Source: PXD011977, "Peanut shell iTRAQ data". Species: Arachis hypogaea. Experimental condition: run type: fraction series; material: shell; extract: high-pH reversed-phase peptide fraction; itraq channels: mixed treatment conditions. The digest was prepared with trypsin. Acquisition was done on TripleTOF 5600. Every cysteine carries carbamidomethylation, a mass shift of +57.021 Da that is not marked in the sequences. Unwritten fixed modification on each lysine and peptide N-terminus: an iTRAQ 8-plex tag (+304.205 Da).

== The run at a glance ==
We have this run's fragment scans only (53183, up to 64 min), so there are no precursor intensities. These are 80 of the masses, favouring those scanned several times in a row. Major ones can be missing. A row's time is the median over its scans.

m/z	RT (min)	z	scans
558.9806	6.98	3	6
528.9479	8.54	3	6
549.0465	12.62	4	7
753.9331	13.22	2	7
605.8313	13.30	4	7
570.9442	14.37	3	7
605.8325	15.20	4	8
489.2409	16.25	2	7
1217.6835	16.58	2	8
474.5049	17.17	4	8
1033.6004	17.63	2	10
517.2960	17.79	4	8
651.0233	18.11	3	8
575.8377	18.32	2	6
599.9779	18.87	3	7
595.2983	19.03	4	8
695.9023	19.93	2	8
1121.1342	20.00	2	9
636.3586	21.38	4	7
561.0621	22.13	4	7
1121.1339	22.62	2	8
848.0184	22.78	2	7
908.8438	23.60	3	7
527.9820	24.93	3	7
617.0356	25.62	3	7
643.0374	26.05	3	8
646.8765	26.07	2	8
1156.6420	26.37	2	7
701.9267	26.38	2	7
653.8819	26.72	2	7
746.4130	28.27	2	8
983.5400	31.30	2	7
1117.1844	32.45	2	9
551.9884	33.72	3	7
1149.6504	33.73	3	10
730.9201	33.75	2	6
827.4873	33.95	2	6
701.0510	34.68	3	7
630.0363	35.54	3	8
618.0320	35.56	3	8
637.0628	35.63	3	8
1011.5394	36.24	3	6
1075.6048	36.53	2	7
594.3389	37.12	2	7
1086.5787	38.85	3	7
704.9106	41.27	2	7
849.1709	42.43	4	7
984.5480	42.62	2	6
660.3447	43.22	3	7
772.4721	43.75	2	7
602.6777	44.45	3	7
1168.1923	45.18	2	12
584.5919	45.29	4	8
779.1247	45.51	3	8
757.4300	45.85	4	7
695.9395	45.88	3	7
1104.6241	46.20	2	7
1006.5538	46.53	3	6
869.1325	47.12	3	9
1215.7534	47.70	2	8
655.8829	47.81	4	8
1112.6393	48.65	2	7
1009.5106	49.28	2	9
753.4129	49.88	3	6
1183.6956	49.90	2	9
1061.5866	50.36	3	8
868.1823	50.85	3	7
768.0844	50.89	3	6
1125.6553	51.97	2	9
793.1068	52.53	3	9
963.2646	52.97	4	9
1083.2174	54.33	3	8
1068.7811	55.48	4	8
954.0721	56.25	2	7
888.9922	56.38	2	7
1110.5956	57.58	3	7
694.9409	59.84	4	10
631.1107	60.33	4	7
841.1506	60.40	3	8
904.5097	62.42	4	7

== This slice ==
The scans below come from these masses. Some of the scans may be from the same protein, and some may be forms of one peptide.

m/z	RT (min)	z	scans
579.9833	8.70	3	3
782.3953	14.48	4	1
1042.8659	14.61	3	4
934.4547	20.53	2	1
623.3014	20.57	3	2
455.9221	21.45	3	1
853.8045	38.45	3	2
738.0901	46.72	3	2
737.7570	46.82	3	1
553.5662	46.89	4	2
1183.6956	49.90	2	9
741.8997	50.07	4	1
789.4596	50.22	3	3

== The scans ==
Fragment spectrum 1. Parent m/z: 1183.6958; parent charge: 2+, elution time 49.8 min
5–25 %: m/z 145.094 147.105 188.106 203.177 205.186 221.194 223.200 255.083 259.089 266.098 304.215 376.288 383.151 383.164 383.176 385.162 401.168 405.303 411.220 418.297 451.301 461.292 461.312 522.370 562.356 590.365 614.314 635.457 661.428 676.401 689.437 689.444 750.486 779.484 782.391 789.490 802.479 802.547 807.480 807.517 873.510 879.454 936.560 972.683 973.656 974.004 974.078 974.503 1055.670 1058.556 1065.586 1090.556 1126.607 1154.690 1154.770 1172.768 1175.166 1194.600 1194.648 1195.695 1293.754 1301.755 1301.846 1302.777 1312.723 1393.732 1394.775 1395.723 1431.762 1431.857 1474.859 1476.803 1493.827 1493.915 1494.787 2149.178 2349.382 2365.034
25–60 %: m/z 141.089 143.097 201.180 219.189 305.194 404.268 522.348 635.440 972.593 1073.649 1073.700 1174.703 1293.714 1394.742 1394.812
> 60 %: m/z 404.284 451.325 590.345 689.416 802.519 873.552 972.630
Identified fragments: 451.325 y1; 522.348 y2; 635.440 y3; 807.480 y5; 1065.586 y7; 1194.600 y8; 1394.742 y10; 1493.827 y11; 404.284 b1; 461.312 b2; 590.345 b3; 689.416 b4; 873.552 b6; 972.593 b7; 1073.649 b8; 1301.755 b10; 789.490 y5-H2O; 1476.803 y11-NH3; 1154.690 b9-H2O; 376.288 a1; 562.356 a3; 1175.166 p-NH3 2+
Hits:
  VGEVIAVTVEEEGDIAK: 0.99
From: Acetyltransferase component of pyruvate dehydrogenase complex (Ahy_A09g045496, A0A445BMH1)

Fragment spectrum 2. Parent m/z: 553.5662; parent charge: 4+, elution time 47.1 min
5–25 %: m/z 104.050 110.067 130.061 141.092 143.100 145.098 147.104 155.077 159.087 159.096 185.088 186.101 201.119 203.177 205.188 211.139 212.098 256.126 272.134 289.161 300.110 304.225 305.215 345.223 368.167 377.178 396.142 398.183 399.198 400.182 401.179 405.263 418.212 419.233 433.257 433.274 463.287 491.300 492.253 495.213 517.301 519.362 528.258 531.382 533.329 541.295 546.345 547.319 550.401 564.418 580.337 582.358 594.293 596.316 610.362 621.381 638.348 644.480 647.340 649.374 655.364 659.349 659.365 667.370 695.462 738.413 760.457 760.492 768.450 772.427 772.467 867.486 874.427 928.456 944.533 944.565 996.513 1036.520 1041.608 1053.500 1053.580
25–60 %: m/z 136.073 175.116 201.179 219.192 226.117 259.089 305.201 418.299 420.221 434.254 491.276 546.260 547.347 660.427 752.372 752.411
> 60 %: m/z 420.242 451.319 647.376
Identified fragments: 451.319 y1; 768.450 y3; 420.242 b1; 533.329 b2; 647.376 b3; 760.457 b4; 1041.608 b7; 419.233 y4-H2O 2+; 159.096 immonium W; 305.215 intact tag
Hits:
  DLNLPLAVTDSMWK: 0.98
From: Alpha/beta hydrolase fold-3 domain-containing protein (Ahy_B09g100189, A0A444XW04)

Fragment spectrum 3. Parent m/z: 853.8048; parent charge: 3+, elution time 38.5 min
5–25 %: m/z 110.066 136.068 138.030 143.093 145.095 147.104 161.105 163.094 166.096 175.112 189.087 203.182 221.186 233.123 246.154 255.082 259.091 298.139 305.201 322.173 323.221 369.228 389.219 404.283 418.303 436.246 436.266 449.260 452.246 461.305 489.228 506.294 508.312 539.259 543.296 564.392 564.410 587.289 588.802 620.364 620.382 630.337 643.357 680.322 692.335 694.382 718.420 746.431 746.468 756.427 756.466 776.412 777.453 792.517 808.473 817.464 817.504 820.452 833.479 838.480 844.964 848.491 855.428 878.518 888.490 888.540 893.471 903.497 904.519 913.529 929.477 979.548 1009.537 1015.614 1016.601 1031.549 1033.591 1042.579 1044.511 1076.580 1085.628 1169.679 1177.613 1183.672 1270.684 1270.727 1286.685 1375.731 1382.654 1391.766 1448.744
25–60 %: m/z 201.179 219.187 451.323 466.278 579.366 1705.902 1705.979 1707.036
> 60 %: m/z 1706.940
Identified fragments: 369.228 y3; 466.278 y4; 579.366 y5; 694.382 y6; 878.518 y8; 979.548 y9; 1270.684 y12; 404.283 b1; 461.305 b2; 746.431 b5; 817.464 b6
Hits:
  VGEGVAAQCISGFTAIDIPPPR: 0.90
From: Aspartic proteinase (Ahy_A01g000771, A0A445EL42)

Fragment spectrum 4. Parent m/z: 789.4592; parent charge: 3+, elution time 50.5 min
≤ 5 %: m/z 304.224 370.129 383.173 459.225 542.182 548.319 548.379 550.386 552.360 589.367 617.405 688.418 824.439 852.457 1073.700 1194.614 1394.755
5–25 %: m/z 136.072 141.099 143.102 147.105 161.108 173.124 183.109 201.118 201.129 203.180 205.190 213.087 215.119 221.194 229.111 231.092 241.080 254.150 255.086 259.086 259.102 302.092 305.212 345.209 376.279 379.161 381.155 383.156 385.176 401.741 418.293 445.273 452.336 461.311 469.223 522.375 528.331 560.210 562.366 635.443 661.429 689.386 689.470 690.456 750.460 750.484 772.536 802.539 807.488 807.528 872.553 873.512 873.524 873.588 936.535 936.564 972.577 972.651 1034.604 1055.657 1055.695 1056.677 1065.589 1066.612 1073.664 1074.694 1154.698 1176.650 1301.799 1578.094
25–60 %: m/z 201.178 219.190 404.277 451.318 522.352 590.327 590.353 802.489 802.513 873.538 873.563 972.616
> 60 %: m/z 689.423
Same neutral mass as scan 1, at another charge. The peaks in common include that scan's b8, y1, y2, y3, y5, y7, y8 and y10.
Identified fragments: 451.318 y1; 522.352 y2; 635.443 y3; 750.460 y4; 807.488 y5; 936.535 y6; 1065.589 y7; 1194.614 y8; 1394.755 y10; 404.277 b1; 461.311 b2; 590.353 b3; 689.423 b4; 802.489 b5; 873.538 b6; 972.616 b7; 1073.664 b8; 1055.657 b8-H2O; 1154.698 b9-H2O; 376.279 a1; 305.212 intact tag
Hits:
  VGEVIAVTVEEEGDIAK: 0.99
From: Acetyltransferase component of pyruvate dehydrogenase complex (Ahy_A09g045496, A0A445BMH1)

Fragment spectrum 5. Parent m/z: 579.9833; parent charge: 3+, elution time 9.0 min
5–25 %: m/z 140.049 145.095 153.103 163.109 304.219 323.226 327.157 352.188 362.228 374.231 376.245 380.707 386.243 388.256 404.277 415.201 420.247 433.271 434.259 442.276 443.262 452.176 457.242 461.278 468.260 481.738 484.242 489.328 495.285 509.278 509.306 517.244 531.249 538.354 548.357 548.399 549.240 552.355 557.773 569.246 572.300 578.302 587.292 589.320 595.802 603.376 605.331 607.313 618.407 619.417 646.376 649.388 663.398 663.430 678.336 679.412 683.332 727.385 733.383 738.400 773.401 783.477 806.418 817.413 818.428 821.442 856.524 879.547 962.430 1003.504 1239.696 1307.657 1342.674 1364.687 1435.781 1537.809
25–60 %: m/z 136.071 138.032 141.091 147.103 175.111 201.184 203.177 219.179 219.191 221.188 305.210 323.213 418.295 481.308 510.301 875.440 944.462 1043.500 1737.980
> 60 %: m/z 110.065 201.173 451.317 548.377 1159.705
Identified fragments: 451.317 y1; 548.377 y2; 663.398 y3; 362.228 b1; 509.306 b2; 380.707 b5 2+; 875.440 b6; 481.738 b7 2+; 595.802 b9 2+; 646.376 y3-NH3; 509.278 y7-H2O 2+; 944.462 b7-H2O; 481.308 a2
Hits:
  GFHGGDSIDPK: 0.99
From: Glutamate dehydrogenase (Ahy_A06g029260, A0A445CSV5)

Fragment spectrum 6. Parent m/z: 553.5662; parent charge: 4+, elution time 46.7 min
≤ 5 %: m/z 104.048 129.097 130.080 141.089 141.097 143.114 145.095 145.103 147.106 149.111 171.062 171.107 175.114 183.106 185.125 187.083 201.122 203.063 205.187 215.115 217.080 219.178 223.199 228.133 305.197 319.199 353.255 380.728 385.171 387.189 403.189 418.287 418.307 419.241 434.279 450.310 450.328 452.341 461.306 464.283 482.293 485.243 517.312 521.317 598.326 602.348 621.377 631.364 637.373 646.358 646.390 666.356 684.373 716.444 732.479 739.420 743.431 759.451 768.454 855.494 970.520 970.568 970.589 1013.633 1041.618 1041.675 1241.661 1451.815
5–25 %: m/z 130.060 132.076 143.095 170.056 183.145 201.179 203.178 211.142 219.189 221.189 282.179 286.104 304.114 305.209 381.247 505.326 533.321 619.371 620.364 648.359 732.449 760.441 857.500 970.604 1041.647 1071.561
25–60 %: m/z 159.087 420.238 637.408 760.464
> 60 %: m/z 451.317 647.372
The same precursor as scan 2 and at about the same time. Shared peaks include scan 2's b1, b2, b3, b4, b7 and y1.
Identified fragments: 451.317 y1; 637.408 y2; 319.199 y2 2+; 1071.561 y6; 1241.661 y8; 1451.815 y10; 420.238 b1; 533.321 b2; 647.372 b3; 760.441 b4; 857.500 b5; 970.589 b6; 1041.618 b7; 620.364 y2-NH3; 419.241 y4-H2O 2+; 743.431 b4-NH3; 505.326 a2; 619.371 a3; 732.449 a4; 1013.633 a7; 201.122 internal VT; 211.142 internal LP; 217.080 internal TD; 228.133 internal LN; 282.179 internal PLA; 286.104 internal TDS-H2O; 304.114 internal TDS; 381.247 internal PLAV; 387.189 internal AVTD; 482.293 internal PLAVT
Hits:
  DLNLPLAVTDSMWK: 0.99
From: Alpha/beta hydrolase fold-3 domain-containing protein (Ahy_B09g100189, A0A444XW04)

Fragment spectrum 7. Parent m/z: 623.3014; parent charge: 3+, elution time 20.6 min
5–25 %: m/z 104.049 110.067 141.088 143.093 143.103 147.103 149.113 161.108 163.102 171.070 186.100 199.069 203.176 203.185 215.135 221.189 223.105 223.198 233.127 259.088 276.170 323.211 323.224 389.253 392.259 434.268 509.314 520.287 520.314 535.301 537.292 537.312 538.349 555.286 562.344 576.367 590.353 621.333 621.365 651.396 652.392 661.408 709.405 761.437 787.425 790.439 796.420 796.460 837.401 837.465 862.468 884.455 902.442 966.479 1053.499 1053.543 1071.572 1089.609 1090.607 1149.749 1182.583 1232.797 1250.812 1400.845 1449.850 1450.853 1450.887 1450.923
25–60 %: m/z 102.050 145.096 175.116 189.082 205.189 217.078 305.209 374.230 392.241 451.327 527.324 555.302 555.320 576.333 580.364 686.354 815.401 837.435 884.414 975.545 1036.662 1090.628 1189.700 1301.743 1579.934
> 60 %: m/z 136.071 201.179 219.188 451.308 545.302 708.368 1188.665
Identified fragments: 175.116 y1; 276.170 y2; 389.253 y3; 520.287 y4; 621.333 y5; 708.368 y6; 837.401 y7; 1053.499 y9; 392.241 b1; 555.302 b2; 686.354 b3; 815.401 b4; 537.292 b2-H2O; 884.414 b5-H2O; 305.209 intact tag
Hits:
  SYMESEESTMLTR: 0.99
From: Alpha/beta hydrolase fold-3 domain-containing protein (Ahy_A06g030031, A0A445CUY6)

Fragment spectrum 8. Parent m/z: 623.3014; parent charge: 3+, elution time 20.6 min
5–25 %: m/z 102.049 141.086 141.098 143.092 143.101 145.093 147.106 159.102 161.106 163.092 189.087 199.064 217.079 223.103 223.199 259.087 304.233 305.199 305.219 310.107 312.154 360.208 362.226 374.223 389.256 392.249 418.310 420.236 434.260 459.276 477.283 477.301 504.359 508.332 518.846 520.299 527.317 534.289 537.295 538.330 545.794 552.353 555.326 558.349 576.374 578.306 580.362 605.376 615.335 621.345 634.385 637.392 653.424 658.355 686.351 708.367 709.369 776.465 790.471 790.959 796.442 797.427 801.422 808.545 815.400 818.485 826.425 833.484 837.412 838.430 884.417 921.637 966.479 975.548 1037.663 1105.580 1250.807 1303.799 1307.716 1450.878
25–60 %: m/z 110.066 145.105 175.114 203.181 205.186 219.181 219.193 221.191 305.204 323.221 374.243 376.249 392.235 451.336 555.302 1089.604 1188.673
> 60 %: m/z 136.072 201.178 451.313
The same precursor as scan 7 and at about the same time. Recurring here: scan 7's b2, b3, b4, y3, y4, y5, y6 and y7.
Identified fragments: 389.256 y3; 520.299 y4; 621.345 y5; 708.367 y6; 837.412 y7; 966.479 y8; 392.249 b1; 555.302 b2; 686.351 b3; 815.400 b4; 537.295 b2-H2O; 884.417 b5-H2O; 527.317 a2; 658.355 a3
Hits:
  SYMESEESTMLTR: 0.90
From: Alpha/beta hydrolase fold-3 domain-containing protein (Ahy_A06g030031, A0A445CUY6)

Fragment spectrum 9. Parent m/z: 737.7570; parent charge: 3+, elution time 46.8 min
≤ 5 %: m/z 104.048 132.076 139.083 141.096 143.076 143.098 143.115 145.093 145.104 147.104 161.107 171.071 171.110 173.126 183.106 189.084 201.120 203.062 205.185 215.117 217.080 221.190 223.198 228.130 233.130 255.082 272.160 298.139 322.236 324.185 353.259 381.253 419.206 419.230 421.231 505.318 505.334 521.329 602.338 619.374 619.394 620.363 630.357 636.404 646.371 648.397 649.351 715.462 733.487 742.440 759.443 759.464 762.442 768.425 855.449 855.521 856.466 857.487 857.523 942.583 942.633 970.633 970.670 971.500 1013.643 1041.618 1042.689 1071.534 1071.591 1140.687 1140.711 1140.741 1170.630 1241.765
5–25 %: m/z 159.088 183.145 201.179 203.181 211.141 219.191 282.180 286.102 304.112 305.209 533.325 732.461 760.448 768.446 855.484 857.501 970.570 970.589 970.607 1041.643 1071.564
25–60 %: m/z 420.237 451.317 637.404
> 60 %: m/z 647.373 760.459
Same neutral mass as scan 2, at another charge and at about the same time. The peaks in common include scan 2's b1, b2, b3, b4, b7, y1 and y3.
Identified fragments: 451.317 y1; 637.404 y2; 768.446 y3; 855.484 y4; 1071.534 y6; 1170.630 y7; 420.237 b1; 533.325 b2; 647.373 b3; 760.448 b4; 857.501 b5; 970.589 b6; 1041.618 b7; 1140.687 b8; 1241.765 b9; 620.363 y2-NH3; 419.230 y4-H2O 2+; 742.440 b4-H2O; 505.334 a2; 619.374 a3; 732.461 a4; 217.080 internal TD; 272.160 internal AVT; 282.180 internal PLA; 286.102 internal TDS-H2O; 304.112 internal TDS; 381.253 internal PLAV
Hits:
  DLNLPLAVTDSMWK: 0.99
From: Alpha/beta hydrolase fold-3 domain-containing protein (Ahy_B09g100189, A0A444XW04)

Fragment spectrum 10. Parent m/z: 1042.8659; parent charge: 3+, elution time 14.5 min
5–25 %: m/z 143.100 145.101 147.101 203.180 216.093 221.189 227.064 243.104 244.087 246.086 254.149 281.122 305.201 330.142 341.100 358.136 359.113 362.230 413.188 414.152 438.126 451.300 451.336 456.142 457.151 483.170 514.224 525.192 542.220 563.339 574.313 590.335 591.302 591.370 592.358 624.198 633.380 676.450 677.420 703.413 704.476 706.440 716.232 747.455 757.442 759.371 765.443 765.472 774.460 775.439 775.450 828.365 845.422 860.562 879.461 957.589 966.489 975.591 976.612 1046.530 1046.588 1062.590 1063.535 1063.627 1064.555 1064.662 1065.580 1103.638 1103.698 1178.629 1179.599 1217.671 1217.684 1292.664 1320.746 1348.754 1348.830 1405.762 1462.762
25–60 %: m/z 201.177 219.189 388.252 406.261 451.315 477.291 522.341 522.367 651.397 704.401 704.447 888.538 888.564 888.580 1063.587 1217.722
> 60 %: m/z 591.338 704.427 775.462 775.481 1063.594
Identified fragments: 451.315 y1; 651.397 y3; 765.443 y4; 1063.587 y7; 1292.664 y9; 406.261 b1; 477.291 b2; 591.338 b3; 704.427 b4; 775.462 b5; 888.538 b6; 975.591 b7; 1103.638 b8; 1217.684 b9; 1405.762 b11; 1462.762 b12; 633.380 y3-H2O; 1046.530 y7-NH3; 759.371 y11-H2O 2+; 574.313 b3-NH3; 757.442 b5-H2O; 563.339 a3; 330.142 internal SQN; 358.136 internal DQN; 542.220 internal PSNNE
Hits:
  TANIALSQNMGGEDQNDPSNNEAK: 0.99
From: Splicing factor 3A subunit 1 (Ahy_A09g042150, A0A445BEY0)

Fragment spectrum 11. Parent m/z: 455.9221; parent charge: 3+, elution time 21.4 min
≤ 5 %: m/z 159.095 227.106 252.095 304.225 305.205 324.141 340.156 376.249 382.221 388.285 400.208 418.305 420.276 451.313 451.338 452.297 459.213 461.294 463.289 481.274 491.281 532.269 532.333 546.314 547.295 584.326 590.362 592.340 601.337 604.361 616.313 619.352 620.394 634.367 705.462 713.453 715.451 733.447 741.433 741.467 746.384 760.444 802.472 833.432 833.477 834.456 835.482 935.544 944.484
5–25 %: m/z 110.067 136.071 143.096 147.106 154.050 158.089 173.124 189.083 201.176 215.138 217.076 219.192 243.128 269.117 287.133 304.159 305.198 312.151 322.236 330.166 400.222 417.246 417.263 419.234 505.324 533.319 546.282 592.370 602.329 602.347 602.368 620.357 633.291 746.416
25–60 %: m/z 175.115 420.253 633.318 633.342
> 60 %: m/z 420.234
Identified fragments: 304.159 y2; 417.246 y3; 546.282 y4; 633.318 y5; 746.416 y6; 833.432 y7; 420.234 b1; 533.319 b2; 620.357 b3; 733.447 b4; 287.133 y2-NH3; 400.222 y3-NH3; 602.347 b3-H2O; 802.472 b5-H2O; 505.324 a2; 592.370 a3; 330.166 internal ISE
Hits:
  DLSISELER: 0.99
From: a variant or close relative of Glutamate dehydrogenase (Ahy_A06g029260, A0A445CSV5)

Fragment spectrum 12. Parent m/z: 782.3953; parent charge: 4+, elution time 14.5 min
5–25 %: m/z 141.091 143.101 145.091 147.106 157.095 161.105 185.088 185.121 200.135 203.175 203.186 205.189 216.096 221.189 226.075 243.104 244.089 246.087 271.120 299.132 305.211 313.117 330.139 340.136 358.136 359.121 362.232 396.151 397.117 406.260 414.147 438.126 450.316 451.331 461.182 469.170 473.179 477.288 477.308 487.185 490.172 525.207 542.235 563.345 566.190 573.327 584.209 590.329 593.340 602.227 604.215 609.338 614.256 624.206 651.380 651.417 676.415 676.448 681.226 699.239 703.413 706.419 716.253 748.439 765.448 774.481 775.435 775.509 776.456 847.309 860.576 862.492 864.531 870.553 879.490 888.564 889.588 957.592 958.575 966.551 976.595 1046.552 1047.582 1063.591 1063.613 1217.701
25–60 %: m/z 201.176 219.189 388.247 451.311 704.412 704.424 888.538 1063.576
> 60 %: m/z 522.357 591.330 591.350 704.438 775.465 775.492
Same neutral mass as scan 10, at another charge and at about the same time. Shared peaks include that scan's b3, b4, b5, b6, b9, y1, y4 and y7.
Identified fragments: 451.311 y1; 522.357 y2; 765.448 y4; 879.490 y5; 1063.576 y7; 406.260 b1; 477.288 b2; 591.350 b3; 704.424 b4; 775.465 b5; 888.538 b6; 1217.701 b9; 1046.552 y7-NH3; 573.327 b3-H2O; 563.345 a3; 358.136 internal DQN; 359.121 internal GGED; 461.182 internal SQNM; 305.211 intact tag
Hits:
  TANIALSQNMGGEDQNDPSNNEAK: 0.99
From: Splicing factor 3A subunit 1 (Ahy_A09g042150, A0A445BEY0)

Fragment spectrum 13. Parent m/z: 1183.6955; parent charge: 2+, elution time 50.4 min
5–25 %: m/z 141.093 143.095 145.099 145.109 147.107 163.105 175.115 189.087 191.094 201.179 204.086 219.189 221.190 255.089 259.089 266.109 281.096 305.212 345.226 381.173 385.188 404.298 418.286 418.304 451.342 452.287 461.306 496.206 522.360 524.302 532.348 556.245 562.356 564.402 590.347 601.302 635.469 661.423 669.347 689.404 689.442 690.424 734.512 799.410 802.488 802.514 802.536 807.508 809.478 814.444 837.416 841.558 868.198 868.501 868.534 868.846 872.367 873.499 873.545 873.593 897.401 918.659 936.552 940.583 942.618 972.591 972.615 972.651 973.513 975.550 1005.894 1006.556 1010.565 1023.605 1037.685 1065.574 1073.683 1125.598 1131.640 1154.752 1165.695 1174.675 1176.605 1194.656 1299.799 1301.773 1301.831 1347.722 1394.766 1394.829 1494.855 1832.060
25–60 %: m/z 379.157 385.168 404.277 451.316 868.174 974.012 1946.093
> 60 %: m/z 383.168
Same precursor as scan 1. Recurring here: that scan's b3, b4, b6, b7, b10, y1, y2 and y7.
Identified fragments: 451.316 y1; 522.360 y2; 1065.574 y7; 404.277 b1; 461.306 b2; 590.347 b3; 689.404 b4; 802.488 b5; 873.545 b6; 972.591 b7; 1301.773 b10; 1176.605 y8-H2O; 973.513 y16-NH3 2+; 562.356 a3; 661.423 a4; 1174.675 p-H2O 2+; 305.212 intact tag; 974.012 y16-NH3 2+ isotope
Hits:
  VGEVIAVTVEEEGDIAK: 0.99
From: Acetyltransferase component of pyruvate dehydrogenase complex (Ahy_A09g045496, A0A445BMH1)

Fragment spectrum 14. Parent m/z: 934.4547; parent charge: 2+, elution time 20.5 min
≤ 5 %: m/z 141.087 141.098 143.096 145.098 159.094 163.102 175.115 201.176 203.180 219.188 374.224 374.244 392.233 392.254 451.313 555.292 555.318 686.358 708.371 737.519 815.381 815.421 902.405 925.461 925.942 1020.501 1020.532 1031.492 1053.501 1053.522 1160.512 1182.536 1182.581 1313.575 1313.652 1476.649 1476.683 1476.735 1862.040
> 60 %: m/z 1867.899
Same neutral mass as scan 7, in a different charge state and at about the same time. The peaks in common include scan 7's b3, y6 and y9.
Identified fragments: 708.371 y6; 1053.501 y9; 1182.536 y10; 1313.575 y11; 1476.649 y12; 555.318 b2; 686.358 b3; 815.381 b4; 902.405 b5; 1160.512 b7; 925.942 p-NH3 2+
Hits:
  SYMESEESTMLTR: 0.90
From: Alpha/beta hydrolase fold-3 domain-containing protein (Ahy_A06g030031, A0A445CUY6)

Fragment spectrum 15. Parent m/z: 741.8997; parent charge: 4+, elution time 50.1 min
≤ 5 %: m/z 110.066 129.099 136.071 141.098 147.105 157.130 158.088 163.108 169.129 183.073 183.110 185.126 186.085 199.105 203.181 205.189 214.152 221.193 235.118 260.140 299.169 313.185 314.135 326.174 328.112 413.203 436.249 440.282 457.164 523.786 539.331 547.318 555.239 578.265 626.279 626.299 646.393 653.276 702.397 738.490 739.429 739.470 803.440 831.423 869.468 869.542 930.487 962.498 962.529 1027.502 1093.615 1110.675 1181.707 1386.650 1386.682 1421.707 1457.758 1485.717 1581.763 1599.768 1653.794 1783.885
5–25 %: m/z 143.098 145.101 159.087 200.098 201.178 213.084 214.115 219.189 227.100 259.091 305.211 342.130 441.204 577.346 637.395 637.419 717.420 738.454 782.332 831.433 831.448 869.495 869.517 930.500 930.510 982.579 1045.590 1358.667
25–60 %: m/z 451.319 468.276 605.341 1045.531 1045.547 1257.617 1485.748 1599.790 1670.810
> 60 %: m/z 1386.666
Identified fragments: 451.319 y1; 637.395 y2; 738.454 y3; 869.495 y4; 982.579 y5; 468.276 b1; 605.341 b2; 702.397 b3; 831.433 b4; 930.500 b5; 1045.531 b6; 1257.617 b8; 1386.650 b9; 1485.717 b10; 1599.768 b11; 1670.810 b12; 1783.885 b13; 1093.615 y6-NH3; 547.318 y6-NH3 2+; 1027.502 b6-H2O; 1581.763 b11-H2O; 1653.794 b12-NH3; 440.282 a1; 577.346 a2; 803.440 a4; 1358.667 a9; 326.174 internal PEV; 342.130 internal PDE; 441.204 internal PEVD; 626.279 internal PDEVNA
Hits:
  YHPEVDPDEVNALAQLMTWK: 0.99
From: Glutamate dehydrogenase (Ahy_A06g029260, A0A445CSV5)

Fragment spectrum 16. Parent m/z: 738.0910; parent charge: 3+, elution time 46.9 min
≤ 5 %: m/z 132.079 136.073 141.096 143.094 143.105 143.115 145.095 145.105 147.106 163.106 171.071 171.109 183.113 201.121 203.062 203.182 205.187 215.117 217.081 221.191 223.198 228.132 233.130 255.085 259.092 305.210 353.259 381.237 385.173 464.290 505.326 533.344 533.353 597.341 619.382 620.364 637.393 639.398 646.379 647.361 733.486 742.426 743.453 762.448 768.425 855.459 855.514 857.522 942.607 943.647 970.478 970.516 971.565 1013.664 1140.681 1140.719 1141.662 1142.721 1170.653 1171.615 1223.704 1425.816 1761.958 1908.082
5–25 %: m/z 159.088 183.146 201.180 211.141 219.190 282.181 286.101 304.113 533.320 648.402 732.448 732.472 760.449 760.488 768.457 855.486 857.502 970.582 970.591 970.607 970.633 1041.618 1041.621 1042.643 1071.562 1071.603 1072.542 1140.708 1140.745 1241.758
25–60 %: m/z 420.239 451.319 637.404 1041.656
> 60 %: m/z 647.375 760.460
Identified fragments: 451.319 y1; 637.393 y2; 768.425 y3; 855.459 y4; 970.516 y5; 1071.562 y6; 420.239 b1; 533.320 b2; 647.361 b3; 760.449 b4; 857.502 b5; 970.591 b6; 1041.621 b7; 1140.681 b8; 1241.758 b9; 620.364 y2-NH3; 742.426 b4-H2O; 1425.816 b11-H2O; 505.326 a2; 619.382 a3; 282.181 internal PLA; 286.101 internal TDS-H2O; 304.113 internal TDS; 305.210 intact tag
Hits:
  DLNLPLAVTDSMWK via the M+1 peak: 0.99
From: Alpha/beta hydrolase fold-3 domain-containing protein (Ahy_B09g100189, A0A444XW04)

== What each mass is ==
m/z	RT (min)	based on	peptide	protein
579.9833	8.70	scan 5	GFHGGDSIDPK	Glutamate dehydrogenase (A0A445CSV5)
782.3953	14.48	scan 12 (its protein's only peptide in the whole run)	TANIALSQNMGGEDQNDPSNNEAK	Splicing factor 3A subunit 1 (A0A445BEY0) (rests on one peptide)
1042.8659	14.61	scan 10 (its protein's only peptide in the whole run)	TANIALSQNMGGEDQNDPSNNEAK	Splicing factor 3A subunit 1 (A0A445BEY0) (rests on one peptide)
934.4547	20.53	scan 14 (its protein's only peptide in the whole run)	SYMESEESTMLTR	Alpha/beta hydrolase fold-3 domain-containing protein (A0A445CUY6) (rests on one peptide)
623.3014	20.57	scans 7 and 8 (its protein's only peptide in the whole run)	SYMESEESTMLTR	Alpha/beta hydrolase fold-3 domain-containing protein (A0A445CUY6) (rests on one peptide)
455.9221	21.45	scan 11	DLSISELER	a variant or close relative of Glutamate dehydrogenase (A0A445CSV5)
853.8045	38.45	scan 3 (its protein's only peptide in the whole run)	VGEGVAAQCISGFTAIDIPPPR	Aspartic proteinase (A0A445EL42) (rests on one peptide)
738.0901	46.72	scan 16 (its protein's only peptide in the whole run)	DLNLPLAVTDSMWK via the M+1 peak	Alpha/beta hydrolase fold-3 domain-containing protein (A0A444XW04) (rests on one peptide)
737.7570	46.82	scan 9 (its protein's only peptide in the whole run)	DLNLPLAVTDSMWK	Alpha/beta hydrolase fold-3 domain-containing protein (A0A444XW04) (rests on one peptide)
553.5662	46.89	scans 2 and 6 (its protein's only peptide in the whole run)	DLNLPLAVTDSMWK	Alpha/beta hydrolase fold-3 domain-containing protein (A0A444XW04) (rests on one peptide)
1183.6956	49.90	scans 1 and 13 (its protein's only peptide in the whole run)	VGEVIAVTVEEEGDIAK	Acetyltransferase component of pyruvate dehydrogenase complex (A0A445BMH1) (rests on one peptide)
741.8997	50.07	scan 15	YHPEVDPDEVNALAQLMTWK	Glutamate dehydrogenase (A0A445CSV5)
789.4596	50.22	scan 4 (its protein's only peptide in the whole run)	VGEVIAVTVEEEGDIAK	Acetyltransferase component of pyruvate dehydrogenase complex (A0A445BMH1) (rests on one peptide)

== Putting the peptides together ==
- Scans 5, 11 and 15: 3 peptides of Glutamate dehydrogenase (Ahy_A06g029260, A0A445CSV5) or of its close relatives.